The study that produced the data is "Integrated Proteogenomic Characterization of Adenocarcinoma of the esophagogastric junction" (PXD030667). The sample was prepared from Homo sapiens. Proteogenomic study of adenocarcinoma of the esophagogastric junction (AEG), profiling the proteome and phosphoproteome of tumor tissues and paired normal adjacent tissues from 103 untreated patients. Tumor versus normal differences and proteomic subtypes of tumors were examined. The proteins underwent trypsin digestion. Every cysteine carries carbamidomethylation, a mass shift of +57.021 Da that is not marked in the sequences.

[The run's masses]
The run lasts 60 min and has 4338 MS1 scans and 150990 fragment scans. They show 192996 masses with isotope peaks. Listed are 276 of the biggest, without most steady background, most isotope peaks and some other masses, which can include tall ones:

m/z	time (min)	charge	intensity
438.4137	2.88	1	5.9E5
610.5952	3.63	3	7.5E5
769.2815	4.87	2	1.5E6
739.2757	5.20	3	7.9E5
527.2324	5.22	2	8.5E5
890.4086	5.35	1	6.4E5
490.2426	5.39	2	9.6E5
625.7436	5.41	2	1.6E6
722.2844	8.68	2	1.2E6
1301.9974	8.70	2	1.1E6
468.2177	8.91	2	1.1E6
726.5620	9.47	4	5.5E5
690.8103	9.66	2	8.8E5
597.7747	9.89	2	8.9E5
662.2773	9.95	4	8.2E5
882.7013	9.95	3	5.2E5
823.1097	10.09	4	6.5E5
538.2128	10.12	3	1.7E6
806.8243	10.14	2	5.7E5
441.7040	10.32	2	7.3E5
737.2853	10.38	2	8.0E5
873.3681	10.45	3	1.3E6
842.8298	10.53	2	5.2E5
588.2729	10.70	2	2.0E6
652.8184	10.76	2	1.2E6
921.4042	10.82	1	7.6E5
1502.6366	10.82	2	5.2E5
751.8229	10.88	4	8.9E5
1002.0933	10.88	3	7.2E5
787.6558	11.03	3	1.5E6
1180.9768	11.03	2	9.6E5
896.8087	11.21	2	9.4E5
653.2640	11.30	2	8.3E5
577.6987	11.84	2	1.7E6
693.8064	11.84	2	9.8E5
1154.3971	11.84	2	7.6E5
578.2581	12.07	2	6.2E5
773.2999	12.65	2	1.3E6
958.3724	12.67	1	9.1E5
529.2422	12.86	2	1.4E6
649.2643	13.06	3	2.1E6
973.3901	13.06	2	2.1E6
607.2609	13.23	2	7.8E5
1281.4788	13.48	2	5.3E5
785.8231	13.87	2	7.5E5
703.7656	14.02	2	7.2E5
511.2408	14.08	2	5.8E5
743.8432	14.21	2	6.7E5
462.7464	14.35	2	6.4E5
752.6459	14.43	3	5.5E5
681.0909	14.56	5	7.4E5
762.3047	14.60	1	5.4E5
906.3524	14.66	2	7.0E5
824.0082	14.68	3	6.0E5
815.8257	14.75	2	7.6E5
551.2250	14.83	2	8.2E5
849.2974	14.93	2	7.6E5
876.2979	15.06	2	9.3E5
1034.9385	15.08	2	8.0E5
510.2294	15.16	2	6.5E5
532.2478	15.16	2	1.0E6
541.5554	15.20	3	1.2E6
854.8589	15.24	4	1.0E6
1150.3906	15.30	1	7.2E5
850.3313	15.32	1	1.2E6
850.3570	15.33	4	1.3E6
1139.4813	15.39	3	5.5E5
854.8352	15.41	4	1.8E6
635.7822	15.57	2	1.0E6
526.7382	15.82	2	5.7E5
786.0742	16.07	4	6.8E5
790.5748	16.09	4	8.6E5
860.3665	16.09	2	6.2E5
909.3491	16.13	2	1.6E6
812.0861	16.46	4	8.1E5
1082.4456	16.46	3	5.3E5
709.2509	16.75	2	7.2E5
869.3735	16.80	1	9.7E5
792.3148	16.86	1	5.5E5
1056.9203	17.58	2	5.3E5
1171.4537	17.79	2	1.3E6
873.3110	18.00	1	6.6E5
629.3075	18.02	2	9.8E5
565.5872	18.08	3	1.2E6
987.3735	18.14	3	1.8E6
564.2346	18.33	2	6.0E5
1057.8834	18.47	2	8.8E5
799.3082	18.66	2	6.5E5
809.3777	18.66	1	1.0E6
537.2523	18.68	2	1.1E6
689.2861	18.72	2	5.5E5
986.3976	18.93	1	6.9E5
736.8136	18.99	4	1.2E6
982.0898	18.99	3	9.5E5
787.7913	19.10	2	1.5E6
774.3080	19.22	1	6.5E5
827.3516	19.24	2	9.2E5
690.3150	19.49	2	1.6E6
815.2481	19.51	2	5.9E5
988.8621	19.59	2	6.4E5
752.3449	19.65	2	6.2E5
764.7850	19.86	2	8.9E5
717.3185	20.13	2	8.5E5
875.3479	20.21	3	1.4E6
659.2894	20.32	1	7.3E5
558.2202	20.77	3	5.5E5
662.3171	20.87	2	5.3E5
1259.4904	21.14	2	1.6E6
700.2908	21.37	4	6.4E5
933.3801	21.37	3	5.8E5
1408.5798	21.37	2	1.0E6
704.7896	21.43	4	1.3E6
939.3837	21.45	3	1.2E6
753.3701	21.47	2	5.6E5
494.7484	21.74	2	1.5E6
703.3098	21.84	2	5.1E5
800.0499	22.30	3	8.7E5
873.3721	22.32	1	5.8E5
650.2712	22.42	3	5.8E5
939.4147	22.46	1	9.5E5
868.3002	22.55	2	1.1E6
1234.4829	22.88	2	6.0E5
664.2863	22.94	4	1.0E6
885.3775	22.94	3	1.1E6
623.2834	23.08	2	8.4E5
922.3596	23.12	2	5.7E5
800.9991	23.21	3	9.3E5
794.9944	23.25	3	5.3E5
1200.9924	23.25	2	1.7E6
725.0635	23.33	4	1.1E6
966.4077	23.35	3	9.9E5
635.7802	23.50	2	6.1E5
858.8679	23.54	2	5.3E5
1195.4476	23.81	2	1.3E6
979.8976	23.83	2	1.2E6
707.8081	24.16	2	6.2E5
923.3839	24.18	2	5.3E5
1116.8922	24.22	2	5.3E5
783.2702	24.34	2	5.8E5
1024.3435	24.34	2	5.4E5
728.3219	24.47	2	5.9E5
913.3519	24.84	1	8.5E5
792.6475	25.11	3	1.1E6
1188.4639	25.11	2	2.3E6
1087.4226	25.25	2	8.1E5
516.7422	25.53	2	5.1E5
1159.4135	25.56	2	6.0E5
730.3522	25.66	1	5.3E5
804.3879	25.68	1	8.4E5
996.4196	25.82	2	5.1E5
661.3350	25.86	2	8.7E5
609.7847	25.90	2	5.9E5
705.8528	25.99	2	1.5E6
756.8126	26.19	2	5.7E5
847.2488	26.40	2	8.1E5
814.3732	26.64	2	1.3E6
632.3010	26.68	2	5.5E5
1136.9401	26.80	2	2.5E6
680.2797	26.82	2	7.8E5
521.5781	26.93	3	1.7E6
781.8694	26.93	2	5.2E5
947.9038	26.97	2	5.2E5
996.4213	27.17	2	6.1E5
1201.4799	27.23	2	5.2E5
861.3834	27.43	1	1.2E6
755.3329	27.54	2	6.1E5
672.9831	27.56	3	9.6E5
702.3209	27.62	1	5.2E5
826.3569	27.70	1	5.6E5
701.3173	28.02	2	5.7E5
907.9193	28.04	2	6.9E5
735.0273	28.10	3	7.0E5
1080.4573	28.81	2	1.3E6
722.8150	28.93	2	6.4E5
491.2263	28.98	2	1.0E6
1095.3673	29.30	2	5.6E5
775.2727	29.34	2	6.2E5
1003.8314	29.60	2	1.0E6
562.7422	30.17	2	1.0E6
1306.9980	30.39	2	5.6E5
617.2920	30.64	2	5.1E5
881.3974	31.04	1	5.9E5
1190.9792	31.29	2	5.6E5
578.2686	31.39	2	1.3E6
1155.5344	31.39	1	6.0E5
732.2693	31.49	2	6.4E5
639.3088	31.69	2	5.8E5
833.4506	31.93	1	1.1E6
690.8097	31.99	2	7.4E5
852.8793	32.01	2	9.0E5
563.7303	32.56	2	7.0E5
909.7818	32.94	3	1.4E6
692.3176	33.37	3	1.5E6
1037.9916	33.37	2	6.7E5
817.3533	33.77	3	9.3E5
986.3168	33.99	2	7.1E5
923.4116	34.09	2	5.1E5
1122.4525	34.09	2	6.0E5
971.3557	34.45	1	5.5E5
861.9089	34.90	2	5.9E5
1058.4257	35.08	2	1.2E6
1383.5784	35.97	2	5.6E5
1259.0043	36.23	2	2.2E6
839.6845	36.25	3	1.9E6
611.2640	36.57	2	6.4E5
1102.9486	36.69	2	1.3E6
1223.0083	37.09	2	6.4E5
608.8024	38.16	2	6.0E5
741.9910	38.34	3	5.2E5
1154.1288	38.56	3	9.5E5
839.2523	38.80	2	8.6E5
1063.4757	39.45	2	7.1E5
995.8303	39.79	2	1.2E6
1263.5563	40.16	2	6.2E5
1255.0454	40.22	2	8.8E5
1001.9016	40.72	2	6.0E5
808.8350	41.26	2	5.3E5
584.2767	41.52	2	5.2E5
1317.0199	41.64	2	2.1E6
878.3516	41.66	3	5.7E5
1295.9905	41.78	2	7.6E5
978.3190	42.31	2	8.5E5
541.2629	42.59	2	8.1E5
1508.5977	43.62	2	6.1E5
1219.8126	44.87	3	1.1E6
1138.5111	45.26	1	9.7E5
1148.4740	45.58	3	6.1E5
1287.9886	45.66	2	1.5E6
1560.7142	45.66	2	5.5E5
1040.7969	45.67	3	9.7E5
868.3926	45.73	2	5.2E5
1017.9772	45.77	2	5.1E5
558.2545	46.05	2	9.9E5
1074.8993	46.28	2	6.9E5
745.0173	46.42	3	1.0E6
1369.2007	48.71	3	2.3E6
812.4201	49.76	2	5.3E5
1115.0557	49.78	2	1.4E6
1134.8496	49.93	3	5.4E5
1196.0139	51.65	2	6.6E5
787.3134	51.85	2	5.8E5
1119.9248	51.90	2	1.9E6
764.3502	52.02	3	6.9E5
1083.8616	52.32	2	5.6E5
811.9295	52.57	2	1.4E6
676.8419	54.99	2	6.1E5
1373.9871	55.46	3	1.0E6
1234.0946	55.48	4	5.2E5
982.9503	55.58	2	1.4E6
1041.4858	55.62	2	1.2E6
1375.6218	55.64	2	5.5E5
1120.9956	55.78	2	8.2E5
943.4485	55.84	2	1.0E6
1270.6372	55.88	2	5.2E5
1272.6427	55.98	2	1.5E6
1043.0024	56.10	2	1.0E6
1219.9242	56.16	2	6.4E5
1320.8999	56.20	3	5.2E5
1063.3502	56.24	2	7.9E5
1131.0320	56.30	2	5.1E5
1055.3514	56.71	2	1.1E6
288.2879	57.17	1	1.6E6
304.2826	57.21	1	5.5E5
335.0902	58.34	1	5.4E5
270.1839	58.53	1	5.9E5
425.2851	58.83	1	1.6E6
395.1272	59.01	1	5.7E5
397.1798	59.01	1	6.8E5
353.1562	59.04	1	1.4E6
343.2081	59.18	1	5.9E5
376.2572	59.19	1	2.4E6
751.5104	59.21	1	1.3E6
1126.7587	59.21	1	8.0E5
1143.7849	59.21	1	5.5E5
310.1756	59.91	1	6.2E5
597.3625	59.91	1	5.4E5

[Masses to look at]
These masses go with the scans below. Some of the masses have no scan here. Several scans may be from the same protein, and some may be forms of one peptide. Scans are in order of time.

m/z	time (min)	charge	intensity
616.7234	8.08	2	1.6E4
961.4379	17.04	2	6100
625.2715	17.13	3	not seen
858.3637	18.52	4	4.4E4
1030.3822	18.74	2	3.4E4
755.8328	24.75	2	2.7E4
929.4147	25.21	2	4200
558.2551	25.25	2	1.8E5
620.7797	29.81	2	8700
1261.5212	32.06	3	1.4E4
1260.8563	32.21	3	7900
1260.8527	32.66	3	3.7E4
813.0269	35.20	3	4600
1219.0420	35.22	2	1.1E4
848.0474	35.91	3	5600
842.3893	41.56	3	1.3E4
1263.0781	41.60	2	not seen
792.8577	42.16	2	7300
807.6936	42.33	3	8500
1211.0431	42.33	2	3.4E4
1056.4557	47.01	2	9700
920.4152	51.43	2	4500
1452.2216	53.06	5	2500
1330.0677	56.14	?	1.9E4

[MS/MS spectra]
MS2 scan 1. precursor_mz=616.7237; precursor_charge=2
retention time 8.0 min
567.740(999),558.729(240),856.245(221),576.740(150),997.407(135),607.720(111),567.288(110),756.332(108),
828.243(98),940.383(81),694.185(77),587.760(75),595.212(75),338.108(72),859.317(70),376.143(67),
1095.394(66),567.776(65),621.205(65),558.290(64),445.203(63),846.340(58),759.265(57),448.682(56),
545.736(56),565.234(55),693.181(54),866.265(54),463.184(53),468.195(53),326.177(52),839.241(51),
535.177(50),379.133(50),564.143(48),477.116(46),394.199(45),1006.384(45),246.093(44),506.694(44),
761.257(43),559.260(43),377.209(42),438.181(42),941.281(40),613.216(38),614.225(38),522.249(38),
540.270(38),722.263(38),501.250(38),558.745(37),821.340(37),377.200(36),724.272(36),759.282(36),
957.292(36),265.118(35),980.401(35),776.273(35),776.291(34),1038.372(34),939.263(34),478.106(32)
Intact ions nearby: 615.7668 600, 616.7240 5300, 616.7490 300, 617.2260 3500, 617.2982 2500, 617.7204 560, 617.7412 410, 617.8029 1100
Assigned peaks:
m/z 265.118: internal YT
m/z 377.200: y3
m/z 379.133: b4-H3PO4
m/z 477.116: b4
m/z 522.249: y4-H2O
m/z 540.270: y4
m/z 564.143: b5
m/z 567.740: prec-H3PO4^2
m/z 595.212: b6-H3PO4
m/z 607.720: prec-H2O^2
m/z 693.181: b6
m/z 756.332: y6
m/z 856.245: b7
m/z 859.317: b8-H3PO4
m/z 940.383: y8-H3PO4
m/z 957.292: b8
m/z 997.407: y9-H3PO4
m/z 1038.372: y8
m/z 1095.394: y9
Hits: {"HGS(+79.97)DSEYTEK": "95%"}

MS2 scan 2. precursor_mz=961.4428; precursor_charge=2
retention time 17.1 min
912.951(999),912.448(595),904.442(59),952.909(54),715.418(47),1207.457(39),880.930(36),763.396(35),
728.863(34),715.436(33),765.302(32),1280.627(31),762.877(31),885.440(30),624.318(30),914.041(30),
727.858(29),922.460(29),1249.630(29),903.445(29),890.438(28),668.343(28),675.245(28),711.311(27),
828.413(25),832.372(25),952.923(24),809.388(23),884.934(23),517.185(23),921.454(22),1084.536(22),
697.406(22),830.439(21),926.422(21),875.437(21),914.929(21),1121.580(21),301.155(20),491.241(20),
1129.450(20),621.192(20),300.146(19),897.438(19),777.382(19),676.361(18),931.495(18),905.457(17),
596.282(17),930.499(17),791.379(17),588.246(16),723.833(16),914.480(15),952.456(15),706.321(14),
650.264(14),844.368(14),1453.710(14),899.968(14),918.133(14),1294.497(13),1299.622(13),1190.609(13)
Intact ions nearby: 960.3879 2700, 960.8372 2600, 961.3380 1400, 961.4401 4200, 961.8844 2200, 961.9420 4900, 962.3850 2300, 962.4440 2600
Assigned peaks:
m/z 624.318: y12^2
m/z 675.245: b6
m/z 697.406: y6-H2O
m/z 715.418: y6
m/z 762.877: y15-H3PO4^2
m/z 830.439: y7
m/z 912.448: prec-H3PO4^2
m/z 912.951: prec-H3PO4^2 13C
m/z 931.495: y8
m/z 952.923: prec-NH3^2
m/z 1190.609: y11
m/z 1207.457: b12
m/z 1294.497: b13
m/z 1453.710: y14-H3PO4
Hits: {"AVEAHS(+79.97)GASTTDSSLRPR": "90%"}

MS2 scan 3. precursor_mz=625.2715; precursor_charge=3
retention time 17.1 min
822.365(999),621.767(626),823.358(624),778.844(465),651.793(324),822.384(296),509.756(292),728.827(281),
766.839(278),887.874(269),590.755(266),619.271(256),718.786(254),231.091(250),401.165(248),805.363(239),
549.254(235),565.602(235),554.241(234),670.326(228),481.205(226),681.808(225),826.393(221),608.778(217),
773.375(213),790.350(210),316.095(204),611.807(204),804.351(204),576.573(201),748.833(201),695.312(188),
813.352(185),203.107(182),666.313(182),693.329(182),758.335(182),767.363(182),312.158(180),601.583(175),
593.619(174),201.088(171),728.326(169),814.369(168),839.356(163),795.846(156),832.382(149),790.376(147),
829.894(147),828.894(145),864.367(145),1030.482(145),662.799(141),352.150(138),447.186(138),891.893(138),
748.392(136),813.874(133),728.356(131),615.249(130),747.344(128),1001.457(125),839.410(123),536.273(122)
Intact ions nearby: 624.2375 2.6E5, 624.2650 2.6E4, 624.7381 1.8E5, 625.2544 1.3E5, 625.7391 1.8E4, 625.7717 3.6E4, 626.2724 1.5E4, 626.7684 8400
Assigned peaks:
m/z 203.107: a2
m/z 352.150: internal STY
m/z 401.165: b4-H2O
m/z 481.205: y7-H2O^2
m/z 619.271: prec-H2O^3
m/z 695.312: b6
m/z 728.326: y11^2
m/z 728.827: y11^2 13C
m/z 766.839: b13-H3PO4^2
m/z 773.375: y13-H3PO4^2
m/z 778.844: y12^2
m/z 813.352: y13-H2O^2
m/z 814.369: y6-H2O
m/z 822.365: y13^2
m/z 832.382: y6
m/z 864.367: b14^2
Hits: {"TESTYLAEM(+15.99)HRQS(+79.97)PK": "98%"}

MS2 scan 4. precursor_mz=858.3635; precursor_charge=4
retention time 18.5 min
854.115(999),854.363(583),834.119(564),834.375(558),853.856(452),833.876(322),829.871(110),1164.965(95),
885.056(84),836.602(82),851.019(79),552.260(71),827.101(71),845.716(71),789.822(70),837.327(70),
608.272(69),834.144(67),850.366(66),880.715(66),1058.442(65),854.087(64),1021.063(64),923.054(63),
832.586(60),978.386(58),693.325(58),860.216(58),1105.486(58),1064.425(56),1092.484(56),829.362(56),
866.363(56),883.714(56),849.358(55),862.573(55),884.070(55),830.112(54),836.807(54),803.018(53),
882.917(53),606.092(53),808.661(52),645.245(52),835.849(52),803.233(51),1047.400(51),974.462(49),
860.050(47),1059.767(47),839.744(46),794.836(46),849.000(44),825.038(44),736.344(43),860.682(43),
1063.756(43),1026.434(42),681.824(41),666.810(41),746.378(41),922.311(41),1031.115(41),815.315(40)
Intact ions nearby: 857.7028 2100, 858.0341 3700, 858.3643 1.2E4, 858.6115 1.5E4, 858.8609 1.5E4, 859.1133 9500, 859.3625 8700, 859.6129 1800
Assigned peaks: no assignments
Hits: no peptide assigned

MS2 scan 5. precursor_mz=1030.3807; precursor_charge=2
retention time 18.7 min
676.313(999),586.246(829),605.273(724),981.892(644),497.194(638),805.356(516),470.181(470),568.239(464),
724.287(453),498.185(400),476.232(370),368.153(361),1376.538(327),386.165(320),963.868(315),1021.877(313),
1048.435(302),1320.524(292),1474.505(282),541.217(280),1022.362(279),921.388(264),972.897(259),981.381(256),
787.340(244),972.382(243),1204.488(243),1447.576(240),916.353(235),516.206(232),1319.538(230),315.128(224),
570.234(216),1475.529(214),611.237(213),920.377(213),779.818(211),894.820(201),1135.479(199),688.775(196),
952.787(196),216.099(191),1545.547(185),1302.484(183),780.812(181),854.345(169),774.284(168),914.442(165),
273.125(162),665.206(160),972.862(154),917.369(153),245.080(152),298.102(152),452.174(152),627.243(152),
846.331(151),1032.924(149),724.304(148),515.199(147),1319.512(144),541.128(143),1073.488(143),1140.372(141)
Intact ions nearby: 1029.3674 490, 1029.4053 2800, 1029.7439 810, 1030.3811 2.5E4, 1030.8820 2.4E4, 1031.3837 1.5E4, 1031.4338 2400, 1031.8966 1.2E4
Assigned peaks:
m/z 315.128: internal ANE
m/z 368.153: b4-H2O
m/z 386.165: b4
m/z 476.232: y4
m/z 497.194: b5-H2O
m/z 498.185: b5-NH3
m/z 515.199: b5
m/z 516.206: y9-NH3^2
m/z 568.239: y10^2
m/z 586.246: b6
m/z 605.273: y5
m/z 676.313: y6
m/z 688.775: y13-H3PO4^2
m/z 724.287: y14-H3PO4^2
m/z 787.340: y7-H2O
m/z 805.356: y7
m/z 894.820: y16^2
m/z 920.377: y8
m/z 981.381: prec-H3PO4^2
m/z 1021.877: prec-NH3^2
m/z 1048.435: y9
m/z 1135.479: y10
m/z 1140.372: b11
m/z 1204.488: y11-H3PO4
m/z 1302.484: y11
m/z 1319.512: y12-H3PO4
m/z 1376.538: y13-H3PO4
m/z 1447.576: y14-H3PO4
m/z 1474.505: y13
m/z 1545.547: y14
Hits: {"EAANEAGDS(+79.97)SQDEAEDDVK": "55%", "EAANEAGDSS(+79.97)QDEAEDDVK": "45%"}

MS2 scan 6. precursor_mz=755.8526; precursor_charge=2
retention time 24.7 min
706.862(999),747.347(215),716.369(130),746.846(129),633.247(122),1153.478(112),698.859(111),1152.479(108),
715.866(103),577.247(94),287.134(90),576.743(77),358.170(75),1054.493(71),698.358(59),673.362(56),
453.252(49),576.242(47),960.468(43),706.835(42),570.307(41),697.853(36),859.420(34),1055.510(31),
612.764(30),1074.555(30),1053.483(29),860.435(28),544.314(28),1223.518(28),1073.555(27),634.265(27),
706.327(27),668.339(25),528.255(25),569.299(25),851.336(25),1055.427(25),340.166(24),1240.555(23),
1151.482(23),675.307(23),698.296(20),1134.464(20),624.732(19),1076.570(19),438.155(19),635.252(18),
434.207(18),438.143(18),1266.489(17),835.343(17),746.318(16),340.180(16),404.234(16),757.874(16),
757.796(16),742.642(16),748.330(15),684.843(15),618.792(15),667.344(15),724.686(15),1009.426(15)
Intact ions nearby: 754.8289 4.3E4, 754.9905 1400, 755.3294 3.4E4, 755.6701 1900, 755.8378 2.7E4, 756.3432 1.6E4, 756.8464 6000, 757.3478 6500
Assigned peaks:
m/z 340.166: b3-H3PO4
m/z 438.155: b3
m/z 453.252: b4-H3PO4
m/z 544.314: y5
m/z 576.743: b10^2
m/z 577.247: b10^2 13C
m/z 634.265: b5-H2O
m/z 635.252: b5-NH3
m/z 673.362: y6
m/z 706.862: prec-H3PO4^2
m/z 746.846: prec-H2O^2
m/z 747.347: prec-NH3^2
m/z 859.420: y8
m/z 960.468: y9
m/z 1054.493: b10-H3PO4
m/z 1073.555: y10
m/z 1074.555: y10 13C
m/z 1134.464: b10-H2O
m/z 1152.479: b10
m/z 1153.478: b10 13C
m/z 1223.518: y11-NH3
m/z 1240.555: y11
Hits: {"RNS(+79.97)LTGEEGQLAR": "99%"}

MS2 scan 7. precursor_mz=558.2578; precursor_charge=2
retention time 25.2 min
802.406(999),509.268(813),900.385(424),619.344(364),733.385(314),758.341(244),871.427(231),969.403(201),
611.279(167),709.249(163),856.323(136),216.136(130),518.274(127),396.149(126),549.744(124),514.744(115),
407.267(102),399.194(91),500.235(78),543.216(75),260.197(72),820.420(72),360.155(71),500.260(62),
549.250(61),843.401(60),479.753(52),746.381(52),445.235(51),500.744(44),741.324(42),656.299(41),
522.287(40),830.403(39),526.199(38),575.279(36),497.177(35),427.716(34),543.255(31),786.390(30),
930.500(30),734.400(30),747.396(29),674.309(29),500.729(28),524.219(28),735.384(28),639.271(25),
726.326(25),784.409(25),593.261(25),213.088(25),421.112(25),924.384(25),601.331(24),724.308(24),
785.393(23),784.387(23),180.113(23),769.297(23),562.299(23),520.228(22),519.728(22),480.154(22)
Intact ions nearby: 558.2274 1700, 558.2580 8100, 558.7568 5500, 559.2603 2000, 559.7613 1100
Assigned peaks:
m/z 213.088: internal PD
m/z 216.136: b2
m/z 260.197: y2
m/z 360.155: internal PDF
m/z 399.194: b4-H3PO4
m/z 407.267: y3
m/z 480.154: b4-NH3
m/z 497.177: b4
m/z 509.268: prec-H3PO4^2
m/z 514.744: y8^2
m/z 522.287: y4
m/z 549.250: prec-H2O^2
m/z 549.744: prec-NH3^2
m/z 601.331: y5-H2O
m/z 611.279: b6-H3PO4
m/z 619.344: y5
m/z 709.249: b6
m/z 733.385: y6
m/z 758.341: b7-H3PO4
m/z 802.406: y7-H3PO4
m/z 856.323: b7
m/z 871.427: b8-H3PO4
m/z 900.385: y7
m/z 930.500: y8-H3PO4
m/z 969.403: b8
Hits: {"SKS(+79.97)NPDFLK": "99%"}

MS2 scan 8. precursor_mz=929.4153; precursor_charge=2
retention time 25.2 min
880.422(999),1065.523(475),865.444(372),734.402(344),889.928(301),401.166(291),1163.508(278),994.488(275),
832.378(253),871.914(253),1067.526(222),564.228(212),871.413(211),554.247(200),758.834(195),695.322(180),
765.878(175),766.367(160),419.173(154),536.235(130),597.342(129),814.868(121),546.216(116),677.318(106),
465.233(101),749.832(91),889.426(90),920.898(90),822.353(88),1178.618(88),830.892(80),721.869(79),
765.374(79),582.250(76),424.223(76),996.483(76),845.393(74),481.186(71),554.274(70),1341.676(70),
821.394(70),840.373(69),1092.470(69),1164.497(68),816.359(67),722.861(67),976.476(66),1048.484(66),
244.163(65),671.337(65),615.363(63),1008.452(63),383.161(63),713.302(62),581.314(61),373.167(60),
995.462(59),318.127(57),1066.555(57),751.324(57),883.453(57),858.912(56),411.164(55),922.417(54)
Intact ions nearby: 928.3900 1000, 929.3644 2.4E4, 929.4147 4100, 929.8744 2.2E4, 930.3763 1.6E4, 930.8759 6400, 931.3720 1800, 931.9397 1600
Assigned peaks:
m/z 244.163: y2
m/z 318.127: b3
m/z 401.166: b4-H2O
m/z 411.164: y3
m/z 419.173: b4
m/z 465.233: internal STYL
m/z 554.247: a5
m/z 564.228: b5-H2O
m/z 582.250: b5
m/z 597.342: y5-H3PO4
m/z 671.337: y11-H3PO4^2
m/z 677.318: b6-H2O
m/z 695.322: b6
m/z 721.869: y12-H3PO4^2
m/z 734.402: y6-H3PO4
m/z 758.834: b13-H3PO4^2
m/z 765.374: y13-H3PO4^2
m/z 766.367: b7
m/z 832.378: y6
m/z 865.444: y7-H3PO4
m/z 880.422: prec-H3PO4^2
m/z 920.898: prec-NH3^2
m/z 994.488: y8-H3PO4
m/z 1008.452: b9-H2O
m/z 1065.523: y9-H3PO4
m/z 1092.470: y8
m/z 1163.508: b10
m/z 1178.618: y10-H3PO4
m/z 1341.676: y11-H3PO4
Hits: {"TESTYLAEMHRQS(+79.97)PK": "99%"}

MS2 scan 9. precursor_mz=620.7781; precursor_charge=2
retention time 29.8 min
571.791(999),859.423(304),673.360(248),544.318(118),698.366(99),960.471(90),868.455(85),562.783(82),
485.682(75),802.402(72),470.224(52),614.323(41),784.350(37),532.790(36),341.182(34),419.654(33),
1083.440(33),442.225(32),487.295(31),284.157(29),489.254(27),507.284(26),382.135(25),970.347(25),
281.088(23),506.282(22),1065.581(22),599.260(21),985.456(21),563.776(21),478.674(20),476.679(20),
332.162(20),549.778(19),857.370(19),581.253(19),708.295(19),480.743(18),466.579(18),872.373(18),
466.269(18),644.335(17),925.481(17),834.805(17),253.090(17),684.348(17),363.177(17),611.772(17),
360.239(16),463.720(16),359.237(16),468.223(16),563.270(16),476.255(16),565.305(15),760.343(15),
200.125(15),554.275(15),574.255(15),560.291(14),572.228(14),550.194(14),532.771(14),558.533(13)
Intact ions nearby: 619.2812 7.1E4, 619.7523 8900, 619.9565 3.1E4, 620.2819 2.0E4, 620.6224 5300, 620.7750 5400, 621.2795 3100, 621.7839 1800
Against scan 6, the neutral mass is about 270.15 Da lighter. Recurring here: scan 6's y5, y6, y8 and y9.
Assigned peaks:
m/z 281.088: b2
m/z 284.157: b3-H3PO4
m/z 341.182: b4-H3PO4
m/z 359.237: y3
m/z 382.135: b3
m/z 470.224: b5-H3PO4
m/z 480.743: y9^2
m/z 487.295: y4
m/z 544.318: y5
m/z 550.194: b5-H2O
m/z 571.791: prec-H3PO4^2
m/z 599.260: b6-H3PO4
m/z 611.772: prec-H2O^2
m/z 673.360: y6
m/z 784.350: b8-H3PO4
m/z 802.402: y7
m/z 859.423: y8
m/z 960.471: y9
Hits: {"S(+79.97)LTGEEGQLAR": "99%"}

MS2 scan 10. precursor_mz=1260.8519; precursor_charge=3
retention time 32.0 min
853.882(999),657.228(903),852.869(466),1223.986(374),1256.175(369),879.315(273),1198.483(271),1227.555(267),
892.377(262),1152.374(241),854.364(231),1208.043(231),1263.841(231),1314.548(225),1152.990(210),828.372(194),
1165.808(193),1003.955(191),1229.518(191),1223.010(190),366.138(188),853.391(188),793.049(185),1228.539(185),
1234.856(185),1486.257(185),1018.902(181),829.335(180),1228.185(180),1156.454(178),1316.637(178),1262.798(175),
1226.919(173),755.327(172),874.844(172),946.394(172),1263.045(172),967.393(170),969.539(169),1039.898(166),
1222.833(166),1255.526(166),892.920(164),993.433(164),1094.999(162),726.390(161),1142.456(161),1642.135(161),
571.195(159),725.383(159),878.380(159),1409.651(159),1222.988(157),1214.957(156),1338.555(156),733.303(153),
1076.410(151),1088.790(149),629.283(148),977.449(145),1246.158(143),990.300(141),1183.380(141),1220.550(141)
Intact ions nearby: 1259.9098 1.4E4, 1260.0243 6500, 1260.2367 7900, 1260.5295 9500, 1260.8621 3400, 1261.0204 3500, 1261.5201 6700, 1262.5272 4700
Assigned peaks:
m/z 725.383: y7
m/z 733.303: y13^2
m/z 892.377: y8
m/z 993.433: y9
m/z 1223.010: b21^2
m/z 1227.555: b11
m/z 1228.185: prec-H3PO4^3
Hits: {"IKEEPVSEEGEEDEEQEAEEEPMDTS(+79.97)PSGLHSK": "50%"}

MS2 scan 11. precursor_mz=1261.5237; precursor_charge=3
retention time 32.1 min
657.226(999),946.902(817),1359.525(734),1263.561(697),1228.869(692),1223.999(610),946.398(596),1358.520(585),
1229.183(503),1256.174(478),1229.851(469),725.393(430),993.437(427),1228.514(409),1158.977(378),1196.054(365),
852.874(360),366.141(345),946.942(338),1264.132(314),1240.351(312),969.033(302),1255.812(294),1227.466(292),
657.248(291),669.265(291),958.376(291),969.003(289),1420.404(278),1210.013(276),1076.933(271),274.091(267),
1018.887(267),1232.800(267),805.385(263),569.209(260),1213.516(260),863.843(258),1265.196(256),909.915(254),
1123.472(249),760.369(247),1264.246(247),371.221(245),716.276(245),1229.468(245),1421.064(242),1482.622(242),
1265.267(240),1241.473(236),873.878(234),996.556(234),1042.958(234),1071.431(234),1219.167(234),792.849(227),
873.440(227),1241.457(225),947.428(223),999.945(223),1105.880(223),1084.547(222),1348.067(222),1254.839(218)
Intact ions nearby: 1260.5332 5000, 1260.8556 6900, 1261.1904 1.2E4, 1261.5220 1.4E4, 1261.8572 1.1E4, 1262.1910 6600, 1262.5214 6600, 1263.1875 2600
Assigned peaks:
m/z 725.393: y7
m/z 993.437: y9
m/z 1228.514: y22-H3PO4^2
m/z 1254.839: prec-H2O^3
Hits: {"IKEEPVSEEGEEDEEQEAEEEPMDTS(+79.97)PSGLHSK selected as M+2": "50%"}

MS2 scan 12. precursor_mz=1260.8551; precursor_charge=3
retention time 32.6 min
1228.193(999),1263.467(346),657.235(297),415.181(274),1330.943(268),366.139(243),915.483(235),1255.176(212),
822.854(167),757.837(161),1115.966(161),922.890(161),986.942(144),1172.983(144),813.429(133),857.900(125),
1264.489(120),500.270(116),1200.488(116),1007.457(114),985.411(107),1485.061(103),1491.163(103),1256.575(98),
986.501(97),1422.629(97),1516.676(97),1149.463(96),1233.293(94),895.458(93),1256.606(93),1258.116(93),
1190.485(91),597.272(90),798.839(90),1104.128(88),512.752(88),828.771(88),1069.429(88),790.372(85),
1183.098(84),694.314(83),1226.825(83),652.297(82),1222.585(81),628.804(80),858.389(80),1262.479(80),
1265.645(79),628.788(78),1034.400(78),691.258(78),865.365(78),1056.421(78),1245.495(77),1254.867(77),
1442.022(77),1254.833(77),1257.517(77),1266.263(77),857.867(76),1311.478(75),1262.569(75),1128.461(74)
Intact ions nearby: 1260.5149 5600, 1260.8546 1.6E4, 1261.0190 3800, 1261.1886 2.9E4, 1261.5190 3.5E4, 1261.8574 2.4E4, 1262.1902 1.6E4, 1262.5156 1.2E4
Assigned peaks:
m/z 500.270: b4
m/z 628.804: y12^2
m/z 757.837: y14^2
m/z 857.867: y16^2
m/z 895.458: y9-H2O
m/z 1069.429: b18^2
m/z 1149.463: b20-H3PO4^2
m/z 1172.983: y21^2
m/z 1228.193: prec-H3PO4^3
m/z 1254.867: prec-H2O^3
m/z 1255.176: prec-NH3^3
m/z 1256.606: y12
m/z 1485.061: b25^2
Hits: {"IKEEPVS(+79.97)EEGEEDEEQEAEEEPMDTSPSGLHSK": "75%", "IKEEPVSEEGEEDEEQEAEEEPMDTS(+79.97)PSGLHSK": "5%"}

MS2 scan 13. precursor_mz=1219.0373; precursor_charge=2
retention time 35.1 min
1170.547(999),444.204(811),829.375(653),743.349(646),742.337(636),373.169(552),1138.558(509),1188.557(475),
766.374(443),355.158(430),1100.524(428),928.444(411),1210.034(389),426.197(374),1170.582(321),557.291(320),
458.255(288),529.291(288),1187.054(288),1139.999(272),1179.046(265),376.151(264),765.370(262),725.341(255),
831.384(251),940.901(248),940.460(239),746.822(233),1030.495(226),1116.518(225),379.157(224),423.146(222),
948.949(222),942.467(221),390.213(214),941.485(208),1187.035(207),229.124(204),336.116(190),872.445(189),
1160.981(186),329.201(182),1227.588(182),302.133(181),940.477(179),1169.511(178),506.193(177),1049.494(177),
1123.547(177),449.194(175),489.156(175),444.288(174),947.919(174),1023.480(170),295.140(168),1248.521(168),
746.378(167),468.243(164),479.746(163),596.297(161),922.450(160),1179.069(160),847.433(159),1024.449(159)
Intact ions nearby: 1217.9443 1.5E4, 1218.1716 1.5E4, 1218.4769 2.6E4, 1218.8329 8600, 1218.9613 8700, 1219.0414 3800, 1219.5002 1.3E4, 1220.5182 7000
Assigned peaks:
m/z 302.133: internal ATE
m/z 336.116: internal GYD
m/z 355.158: b4-H2O
m/z 373.169: b4
m/z 376.151: internal DIM(+15.99)
m/z 390.213: y3-NH3
m/z 426.197: b5-H2O
m/z 444.204: b5
m/z 557.291: b6
m/z 596.297: b7-H2O
m/z 725.341: b8-H2O
m/z 742.337: y6
m/z 743.349: b8
m/z 746.822: b15-NH3^2
m/z 765.370: y7-CH4SO
m/z 829.375: y7
m/z 928.444: y8
m/z 940.477: b10-H3PO4
m/z 940.901: y17^2
m/z 941.485: b10-H3PO4 13C
m/z 1023.480: b21-H3PO4^2
m/z 1024.449: y19-NH3^2
m/z 1100.524: y10
m/z 1170.547: y11-NH3
m/z 1187.035: prec-CH4SO^2
m/z 1210.034: prec-H2O^2
Hits: {"AATEALGEKS(+79.97)PDSATVSGYDIM(+15.99)K": "75%", "AATEALGEKSPDS(+79.97)ATVSGYDIM(+15.99)K": "15%"}

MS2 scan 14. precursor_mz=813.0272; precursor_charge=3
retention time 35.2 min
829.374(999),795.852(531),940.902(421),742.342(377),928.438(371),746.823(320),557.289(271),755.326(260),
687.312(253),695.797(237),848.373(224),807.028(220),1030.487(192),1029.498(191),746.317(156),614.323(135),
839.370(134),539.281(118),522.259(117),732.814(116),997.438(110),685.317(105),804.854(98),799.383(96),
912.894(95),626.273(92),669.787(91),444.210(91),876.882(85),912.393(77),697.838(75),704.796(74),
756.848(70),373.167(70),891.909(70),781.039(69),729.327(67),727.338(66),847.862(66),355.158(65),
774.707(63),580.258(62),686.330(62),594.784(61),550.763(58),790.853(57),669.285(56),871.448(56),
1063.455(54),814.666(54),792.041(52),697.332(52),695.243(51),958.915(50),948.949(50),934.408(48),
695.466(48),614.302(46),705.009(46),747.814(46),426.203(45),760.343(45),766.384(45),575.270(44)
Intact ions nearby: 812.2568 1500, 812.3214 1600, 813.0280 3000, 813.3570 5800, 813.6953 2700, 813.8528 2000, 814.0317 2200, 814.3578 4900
Assigned peaks:
m/z 355.158: b4-H2O
m/z 373.167: b4
m/z 426.203: b5-H2O
m/z 444.210: b5
m/z 522.259: y4
m/z 539.281: b6-H2O
m/z 550.763: y10^2
m/z 557.289: b6
m/z 614.323: b7
m/z 669.285: b13^2
m/z 669.787: b13^2 13C
m/z 685.317: y5
m/z 695.797: b14-H2O^2
m/z 704.796: b14^2
m/z 742.342: y6
m/z 746.317: b15-H2O^2
m/z 746.823: b15-NH3^2
m/z 755.326: b15^2
m/z 795.852: b16-H2O^2
m/z 799.383: b17-H3PO4^2
m/z 804.854: b16^2
m/z 807.028: prec-H2O^3
m/z 829.374: y7
m/z 839.370: b17-H2O^2
m/z 847.862: y15^2
m/z 848.373: b17^2
m/z 871.448: b9
m/z 876.882: b18^2
m/z 891.909: y17-H3PO4^2
m/z 912.393: y16^2
m/z 912.894: y16^2 13C
m/z 928.438: y8
m/z 940.902: y17^2
m/z 997.438: y18^2
m/z 1029.498: y9
m/z 1063.455: b21-H2O^2
Hits: {"AATEALGEKS(+79.97)PDSATVSGYDIM(+15.99)K": "80%", "AATEALGEKSPDS(+79.97)ATVSGYDIM(+15.99)K": "20%"}

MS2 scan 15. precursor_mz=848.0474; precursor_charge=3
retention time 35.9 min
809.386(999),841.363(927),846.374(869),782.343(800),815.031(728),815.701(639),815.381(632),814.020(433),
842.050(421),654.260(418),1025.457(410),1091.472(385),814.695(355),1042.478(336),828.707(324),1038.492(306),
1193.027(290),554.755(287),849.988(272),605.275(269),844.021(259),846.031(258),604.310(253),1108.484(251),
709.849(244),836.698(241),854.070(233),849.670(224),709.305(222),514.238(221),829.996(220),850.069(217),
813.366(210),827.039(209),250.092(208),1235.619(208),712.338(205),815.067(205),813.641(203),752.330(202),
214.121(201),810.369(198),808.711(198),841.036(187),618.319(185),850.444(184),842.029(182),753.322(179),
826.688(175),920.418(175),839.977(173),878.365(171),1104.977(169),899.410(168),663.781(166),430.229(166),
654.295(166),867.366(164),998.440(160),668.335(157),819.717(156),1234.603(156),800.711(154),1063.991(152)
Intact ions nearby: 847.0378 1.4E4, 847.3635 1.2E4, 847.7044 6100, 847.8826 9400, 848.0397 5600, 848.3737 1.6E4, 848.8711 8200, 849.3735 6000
Assigned peaks:
m/z 554.755: y10-H3PO4^2
m/z 605.275: y11-H3PO4^2
m/z 654.260: y11^2
m/z 668.335: b12^2
m/z 709.849: b13-H3PO4^2
m/z 712.338: y6
m/z 752.330: y13^2
m/z 782.343: y20^3
m/z 814.695: y21^3
m/z 815.031: y21^3 13C
m/z 815.067: prec-H3PO4^3
m/z 842.050: prec-NH3^3
m/z 1025.457: y9
m/z 1038.492: b9
m/z 1108.484: y10-H3PO4
m/z 1234.603: b11
Hits: {"VPHLEEVM(+15.99)SPVTT(+79.97)PTDEDVGHR selected as M+1": "45%"}

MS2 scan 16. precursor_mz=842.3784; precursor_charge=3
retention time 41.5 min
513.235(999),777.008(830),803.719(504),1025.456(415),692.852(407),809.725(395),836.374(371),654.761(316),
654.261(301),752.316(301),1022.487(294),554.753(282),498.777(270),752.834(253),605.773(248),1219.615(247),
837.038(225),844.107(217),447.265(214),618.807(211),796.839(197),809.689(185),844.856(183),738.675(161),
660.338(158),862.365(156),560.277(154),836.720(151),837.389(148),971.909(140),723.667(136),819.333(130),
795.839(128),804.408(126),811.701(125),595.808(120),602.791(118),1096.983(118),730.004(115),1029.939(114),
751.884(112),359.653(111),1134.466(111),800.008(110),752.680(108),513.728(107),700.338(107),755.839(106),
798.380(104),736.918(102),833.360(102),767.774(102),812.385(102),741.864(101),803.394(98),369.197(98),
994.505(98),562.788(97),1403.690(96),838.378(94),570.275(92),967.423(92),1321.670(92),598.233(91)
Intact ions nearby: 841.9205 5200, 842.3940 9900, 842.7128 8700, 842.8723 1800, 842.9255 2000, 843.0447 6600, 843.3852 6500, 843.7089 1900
Assigned peaks:
m/z 369.197: y3
m/z 447.265: b4
m/z 513.235: y9^2
m/z 554.753: y10-H3PO4^2
m/z 560.277: b10^2
m/z 654.261: y11^2
m/z 654.761: y11^2 13C
m/z 660.338: b12^2
m/z 752.316: y13^2
m/z 777.008: y20^3
m/z 795.839: y14^2
m/z 804.408: b7
m/z 809.725: prec-H3PO4^3
m/z 812.385: y15-H3PO4^2
m/z 836.374: prec-H2O^3
m/z 836.720: prec-NH3^3
m/z 971.909: b17^2
m/z 1022.487: b9
m/z 1025.456: y9
Hits: {"VPHLEEVMSPVTT(+79.97)PTDEDVGHR": "85%"}

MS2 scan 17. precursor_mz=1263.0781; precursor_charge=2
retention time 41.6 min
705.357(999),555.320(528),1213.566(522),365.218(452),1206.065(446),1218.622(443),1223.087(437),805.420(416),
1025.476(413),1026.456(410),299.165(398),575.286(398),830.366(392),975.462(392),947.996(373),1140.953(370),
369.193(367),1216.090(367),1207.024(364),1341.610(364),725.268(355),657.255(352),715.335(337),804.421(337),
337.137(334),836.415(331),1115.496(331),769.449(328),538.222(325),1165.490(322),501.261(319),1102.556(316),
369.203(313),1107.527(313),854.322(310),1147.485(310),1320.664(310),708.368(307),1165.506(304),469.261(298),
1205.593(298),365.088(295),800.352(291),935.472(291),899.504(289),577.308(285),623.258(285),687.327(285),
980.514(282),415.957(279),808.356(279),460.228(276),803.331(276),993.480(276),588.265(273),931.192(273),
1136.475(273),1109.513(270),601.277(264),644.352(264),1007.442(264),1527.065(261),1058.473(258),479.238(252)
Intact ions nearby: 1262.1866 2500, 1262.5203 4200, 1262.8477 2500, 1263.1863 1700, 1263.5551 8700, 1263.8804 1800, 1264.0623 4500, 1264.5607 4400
Same neutral mass as scan 16, in a different charge state and at about the same time. The peaks in common include that scan's b7, y3 and y9.
Assigned peaks:
m/z 369.203: y3
m/z 705.357: b6
m/z 804.421: b7
m/z 935.472: b8
m/z 1007.442: y9-H2O
m/z 1025.476: y9
m/z 1218.622: b11
Hits: {"VPHLEEVMSPVTT(+79.97)PTDEDVGHR": "80%", "VPHLEEVMS(+79.97)PVTTPTDEDVGHR": "10%"}

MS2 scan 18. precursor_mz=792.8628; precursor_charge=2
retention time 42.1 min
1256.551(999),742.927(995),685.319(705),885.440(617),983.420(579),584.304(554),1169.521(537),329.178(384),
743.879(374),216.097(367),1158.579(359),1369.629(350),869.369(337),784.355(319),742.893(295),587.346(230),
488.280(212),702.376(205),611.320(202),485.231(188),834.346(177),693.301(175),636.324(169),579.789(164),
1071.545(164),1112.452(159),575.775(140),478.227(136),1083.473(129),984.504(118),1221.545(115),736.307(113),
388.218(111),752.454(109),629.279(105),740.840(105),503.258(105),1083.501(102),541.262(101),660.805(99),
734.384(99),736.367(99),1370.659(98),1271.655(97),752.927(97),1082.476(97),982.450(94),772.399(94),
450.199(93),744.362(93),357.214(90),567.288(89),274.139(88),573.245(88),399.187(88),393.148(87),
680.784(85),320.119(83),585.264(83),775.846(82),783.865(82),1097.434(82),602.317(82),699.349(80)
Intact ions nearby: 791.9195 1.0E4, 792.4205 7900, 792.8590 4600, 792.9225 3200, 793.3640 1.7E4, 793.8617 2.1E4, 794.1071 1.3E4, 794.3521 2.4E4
Assigned peaks:
m/z 216.097: b2
m/z 274.139: internal SSV
m/z 329.178: b3
m/z 399.187: b4-NH3
m/z 485.231: b5-H2O
m/z 488.280: y4
m/z 579.789: y11-H3PO4^2
m/z 584.304: b6-H2O
m/z 585.264: y10^2
m/z 587.346: y5
m/z 602.317: b6
m/z 636.324: y12-H3PO4^2
m/z 685.319: y12^2
m/z 702.376: y6
m/z 740.840: y13-NH3^2
m/z 743.879: prec-H3PO4^2
m/z 783.865: prec-H2O^2
m/z 784.355: prec-NH3^2
m/z 869.369: y7
m/z 885.440: y8-H3PO4
m/z 983.420: y8
m/z 984.504: y9-H3PO4
m/z 1071.545: y10-H3PO4
m/z 1082.476: y9
m/z 1083.473: y9 13C
m/z 1097.434: b10
m/z 1158.579: y11-H3PO4
m/z 1169.521: y10
m/z 1256.551: y11
m/z 1271.655: y12-H3PO4
m/z 1369.629: y12
Hits: {"SQISSVNS(+79.97)DVEALR": "99%"}

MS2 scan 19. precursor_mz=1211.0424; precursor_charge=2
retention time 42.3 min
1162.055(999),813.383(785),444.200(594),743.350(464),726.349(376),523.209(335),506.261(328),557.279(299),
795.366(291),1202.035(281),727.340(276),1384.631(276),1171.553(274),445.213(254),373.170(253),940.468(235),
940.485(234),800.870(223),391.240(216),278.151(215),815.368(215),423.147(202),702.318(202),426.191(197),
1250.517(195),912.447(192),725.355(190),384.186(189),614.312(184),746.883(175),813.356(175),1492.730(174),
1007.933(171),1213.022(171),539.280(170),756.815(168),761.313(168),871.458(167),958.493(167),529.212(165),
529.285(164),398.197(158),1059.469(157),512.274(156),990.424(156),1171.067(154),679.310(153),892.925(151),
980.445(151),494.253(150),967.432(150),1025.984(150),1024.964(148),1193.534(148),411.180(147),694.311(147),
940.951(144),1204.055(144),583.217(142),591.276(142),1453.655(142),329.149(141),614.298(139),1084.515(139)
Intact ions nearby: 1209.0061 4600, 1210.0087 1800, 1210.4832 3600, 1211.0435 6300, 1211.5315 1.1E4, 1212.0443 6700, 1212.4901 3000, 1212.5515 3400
Assigned peaks:
m/z 278.151: y2
m/z 373.170: b4
m/z 391.240: y3
m/z 423.147: internal SGYD
m/z 426.191: b5-H2O
m/z 444.200: b5
m/z 506.261: y4
m/z 539.280: b6-H2O
m/z 614.312: b7
m/z 725.355: b8-H2O
m/z 726.349: y6
m/z 743.350: b8
m/z 795.366: y7-H2O
m/z 813.383: y7
m/z 871.458: b9
m/z 912.447: y8
m/z 940.468: b10-H3PO4
m/z 980.445: y18-H2O^2
m/z 1024.964: y19^2
m/z 1084.515: y10
m/z 1162.055: prec-H3PO4^2
m/z 1171.553: y11
m/z 1202.035: prec-H2O^2
m/z 1250.517: b12
Hits: {"AATEALGEKS(+79.97)PDSATVSGYDIMK": "99%"}

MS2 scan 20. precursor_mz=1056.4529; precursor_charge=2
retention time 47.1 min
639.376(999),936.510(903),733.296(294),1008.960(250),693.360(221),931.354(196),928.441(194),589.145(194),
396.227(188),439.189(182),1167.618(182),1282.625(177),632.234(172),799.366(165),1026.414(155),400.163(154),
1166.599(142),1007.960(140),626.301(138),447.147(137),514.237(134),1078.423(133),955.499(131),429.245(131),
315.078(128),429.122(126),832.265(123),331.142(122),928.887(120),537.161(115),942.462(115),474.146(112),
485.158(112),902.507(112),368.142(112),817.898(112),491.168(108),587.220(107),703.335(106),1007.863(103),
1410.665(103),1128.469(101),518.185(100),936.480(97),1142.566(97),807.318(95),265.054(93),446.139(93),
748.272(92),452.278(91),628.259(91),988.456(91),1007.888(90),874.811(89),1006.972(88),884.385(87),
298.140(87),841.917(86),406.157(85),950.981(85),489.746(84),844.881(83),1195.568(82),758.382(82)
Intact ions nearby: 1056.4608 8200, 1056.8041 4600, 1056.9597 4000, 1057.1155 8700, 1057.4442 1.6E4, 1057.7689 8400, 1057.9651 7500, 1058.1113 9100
Assigned peaks:
m/z 298.140: internal PEA
m/z 315.078: b2
m/z 331.142: b3-H3PO4
m/z 429.122: b3
m/z 429.245: y4
m/z 491.168: b4-H3PO4
m/z 589.145: b4
m/z 639.376: y6
m/z 733.296: b6-H3PO4
m/z 936.510: y9
m/z 1078.423: b9-H3PO4
m/z 1166.599: y11
m/z 1410.665: y13
Hits: {"S(+79.97)FNCLEDTEPEAPLGQPK": "99%"}

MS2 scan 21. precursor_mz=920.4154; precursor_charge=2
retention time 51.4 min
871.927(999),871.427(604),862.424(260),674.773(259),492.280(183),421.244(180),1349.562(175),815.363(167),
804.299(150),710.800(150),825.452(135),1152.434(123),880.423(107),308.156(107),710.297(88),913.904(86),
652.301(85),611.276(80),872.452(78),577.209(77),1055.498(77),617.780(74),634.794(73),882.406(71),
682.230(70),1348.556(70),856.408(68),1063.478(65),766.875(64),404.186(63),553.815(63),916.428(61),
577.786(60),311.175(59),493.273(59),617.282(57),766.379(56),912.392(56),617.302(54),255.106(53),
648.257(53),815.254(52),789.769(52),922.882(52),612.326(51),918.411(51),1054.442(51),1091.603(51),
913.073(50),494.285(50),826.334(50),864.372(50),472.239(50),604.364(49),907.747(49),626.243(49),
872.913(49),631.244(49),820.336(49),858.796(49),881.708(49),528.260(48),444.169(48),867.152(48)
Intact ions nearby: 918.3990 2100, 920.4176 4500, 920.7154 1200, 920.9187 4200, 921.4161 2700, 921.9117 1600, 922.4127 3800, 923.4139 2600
Assigned peaks:
m/z 308.156: b3
m/z 404.186: y4
m/z 421.244: b4
m/z 492.280: b5
m/z 612.326: b12-H3PO4^2
m/z 626.243: y11^2
m/z 631.244: y6-NH3
m/z 648.257: y6
m/z 652.301: b12-H2O^2
m/z 674.773: y12^2
m/z 710.297: y13^2
m/z 710.800: y13^2 13C
m/z 766.379: y15-H3PO4^2
m/z 766.875: y15-H3PO4^2 13C
m/z 804.299: y8-H3PO4
m/z 815.254: y7
m/z 815.363: y15^2
m/z 825.452: b8
m/z 871.427: prec-H3PO4^2
m/z 871.927: prec-H3PO4^2 13C
m/z 1054.442: y10-H3PO4
m/z 1152.434: y10
m/z 1348.556: y12
Hits: {"(-17.03)-QVPIAPVHLSS(+79.97)EDGGDR": "80%", "(-17.03)-QVPIAPVHLS(+79.97)SEDGGDR": "20%"}

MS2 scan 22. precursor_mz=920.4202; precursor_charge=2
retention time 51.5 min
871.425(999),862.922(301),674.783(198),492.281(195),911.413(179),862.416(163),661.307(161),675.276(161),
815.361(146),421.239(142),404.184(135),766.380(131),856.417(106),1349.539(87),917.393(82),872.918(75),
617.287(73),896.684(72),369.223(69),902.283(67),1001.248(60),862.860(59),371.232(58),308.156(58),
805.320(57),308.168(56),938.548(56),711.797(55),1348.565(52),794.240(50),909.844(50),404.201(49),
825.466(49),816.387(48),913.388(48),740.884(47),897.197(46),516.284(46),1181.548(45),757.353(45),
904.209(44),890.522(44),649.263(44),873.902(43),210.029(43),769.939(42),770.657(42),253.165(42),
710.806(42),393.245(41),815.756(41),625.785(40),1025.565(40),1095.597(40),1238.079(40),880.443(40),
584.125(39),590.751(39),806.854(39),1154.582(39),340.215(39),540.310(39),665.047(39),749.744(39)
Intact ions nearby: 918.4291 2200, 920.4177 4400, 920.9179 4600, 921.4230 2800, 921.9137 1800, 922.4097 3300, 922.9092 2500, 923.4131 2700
Assigned peaks:
m/z 308.156: b3
m/z 393.245: a4
m/z 404.184: y4
m/z 421.239: b4
m/z 492.281: b5
m/z 625.785: y12-H3PO4^2
m/z 661.307: b12^2
m/z 674.783: y12^2
m/z 766.380: y15-H3PO4^2
m/z 806.854: y15-NH3^2
m/z 815.361: y15^2
m/z 825.466: b8
m/z 871.425: prec-H3PO4^2
m/z 902.283: y8
m/z 911.413: prec-H2O^2
m/z 917.393: y9-H3PO4
m/z 938.548: b9
m/z 1025.565: b10
m/z 1348.565: y12
Hits: {"(-17.03)-QVPIAPVHLSS(+79.97)EDGGDR": "80%", "(-17.03)-QVPIAPVHLS(+79.97)SEDGGDR": "15%"}

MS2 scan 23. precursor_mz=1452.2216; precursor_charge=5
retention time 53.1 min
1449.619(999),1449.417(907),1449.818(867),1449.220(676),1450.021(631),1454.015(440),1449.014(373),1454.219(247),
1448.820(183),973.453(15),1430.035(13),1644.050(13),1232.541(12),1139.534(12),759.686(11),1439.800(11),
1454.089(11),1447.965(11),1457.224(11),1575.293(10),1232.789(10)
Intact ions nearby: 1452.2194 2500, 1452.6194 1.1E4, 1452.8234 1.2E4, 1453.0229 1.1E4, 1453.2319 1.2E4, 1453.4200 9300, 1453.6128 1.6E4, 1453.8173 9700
Assigned peaks: no assignments
Hits: unassigned

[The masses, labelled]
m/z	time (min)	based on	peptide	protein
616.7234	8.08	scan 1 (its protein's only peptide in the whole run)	HGS(+79.97)DSEYTEK	EPHB3 (rests on one peptide)
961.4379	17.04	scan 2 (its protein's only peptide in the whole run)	AVEAHS(+79.97)GASTTDSSLRPR	S1PR4 (rests on one peptide)
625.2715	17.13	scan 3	TESTYLAEM(+15.99)HRQS(+79.97)PK	GRAMD1B
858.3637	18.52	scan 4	unassigned	-
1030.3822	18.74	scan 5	EAANEAGDS(+79.97)SQDEAEDDVK (site uncertain)	POLR3E
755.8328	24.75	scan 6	RNS(+79.97)LTGEEGQLAR	SGPP1
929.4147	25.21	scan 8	TESTYLAEMHRQS(+79.97)PK	GRAMD1B
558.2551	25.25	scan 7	SKS(+79.97)NPDFLK	MPRIP
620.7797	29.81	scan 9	S(+79.97)LTGEEGQLAR	SGPP1
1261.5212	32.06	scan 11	IKEEPVSEEGEEDEEQEAEEEPMDTS(+79.97)PSGLHSK selected as M+2 (uncertain)	POLR3E, if the peptide is right
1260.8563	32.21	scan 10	IKEEPVSEEGEEDEEQEAEEEPMDTS(+79.97)PSGLHSK (uncertain)	POLR3E, if the peptide is right
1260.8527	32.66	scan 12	IKEEPVS(+79.97)EEGEEDEEQEAEEEPMDTSPSGLHSK (site uncertain)	POLR3E
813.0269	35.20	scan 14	AATEALGEKS(+79.97)PDSATVSGYDIM(+15.99)K (site uncertain)	MPRIP
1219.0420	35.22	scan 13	AATEALGEKS(+79.97)PDSATVSGYDIM(+15.99)K (site uncertain)	MPRIP
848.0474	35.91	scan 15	VPHLEEVM(+15.99)SPVTT(+79.97)PTDEDVGHR selected as M+1 (only a guess)	GRAMD1B, if the peptide is right
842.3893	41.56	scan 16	VPHLEEVMSPVTT(+79.97)PTDEDVGHR	GRAMD1B
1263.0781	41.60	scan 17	VPHLEEVMSPVTT(+79.97)PTDEDVGHR (site uncertain)	GRAMD1B
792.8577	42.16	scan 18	SQISSVNS(+79.97)DVEALR	MPRIP
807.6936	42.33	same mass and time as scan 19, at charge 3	AATEALGEKS(+79.97)PDSATVSGYDIMK	MPRIP
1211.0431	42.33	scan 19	AATEALGEKS(+79.97)PDSATVSGYDIMK	MPRIP
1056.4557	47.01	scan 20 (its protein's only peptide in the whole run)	S(+79.97)FNCLEDTEPEAPLGQPK	ARAP2 (rests on one peptide)
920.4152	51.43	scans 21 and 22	(-17.03)-QVPIAPVHLSS(+79.97)EDGGDR (site uncertain)	MPRIP
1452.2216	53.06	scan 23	unassigned	-
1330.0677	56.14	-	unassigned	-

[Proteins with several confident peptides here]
- Scans 3, 8, 16 and 17: 2 peptides of Protein Aster-B (GRAMD1B, Q3KR37). These scans cover residues 538-552 and 573-594 of its 738 residues. Scan 15 may belong here too.
- Scans 5 and 12: 2 peptides of DNA-directed RNA polymerase III subunit RPC5 (POLR3E, Q9NVU0). These scans cover residues 153-171 and 497-529 of its 708 residues. Scans 10 and 11 may belong here too.
- Scans 6 and 9: 2 peptides of Sphingosine-1-phosphate phosphatase 1 (SGPP1, Q9BX95). These scans cover residues 110-122 of its 441 residues.
- Scans 7, 13, 14, 18, 19, 21 and 22: 4 peptides of Myosin phosphatase Rho-interacting protein (MPRIP, Q6WCQ1). These scans cover residues 653-669, 793-806 and 968-999 of its 1025 residues.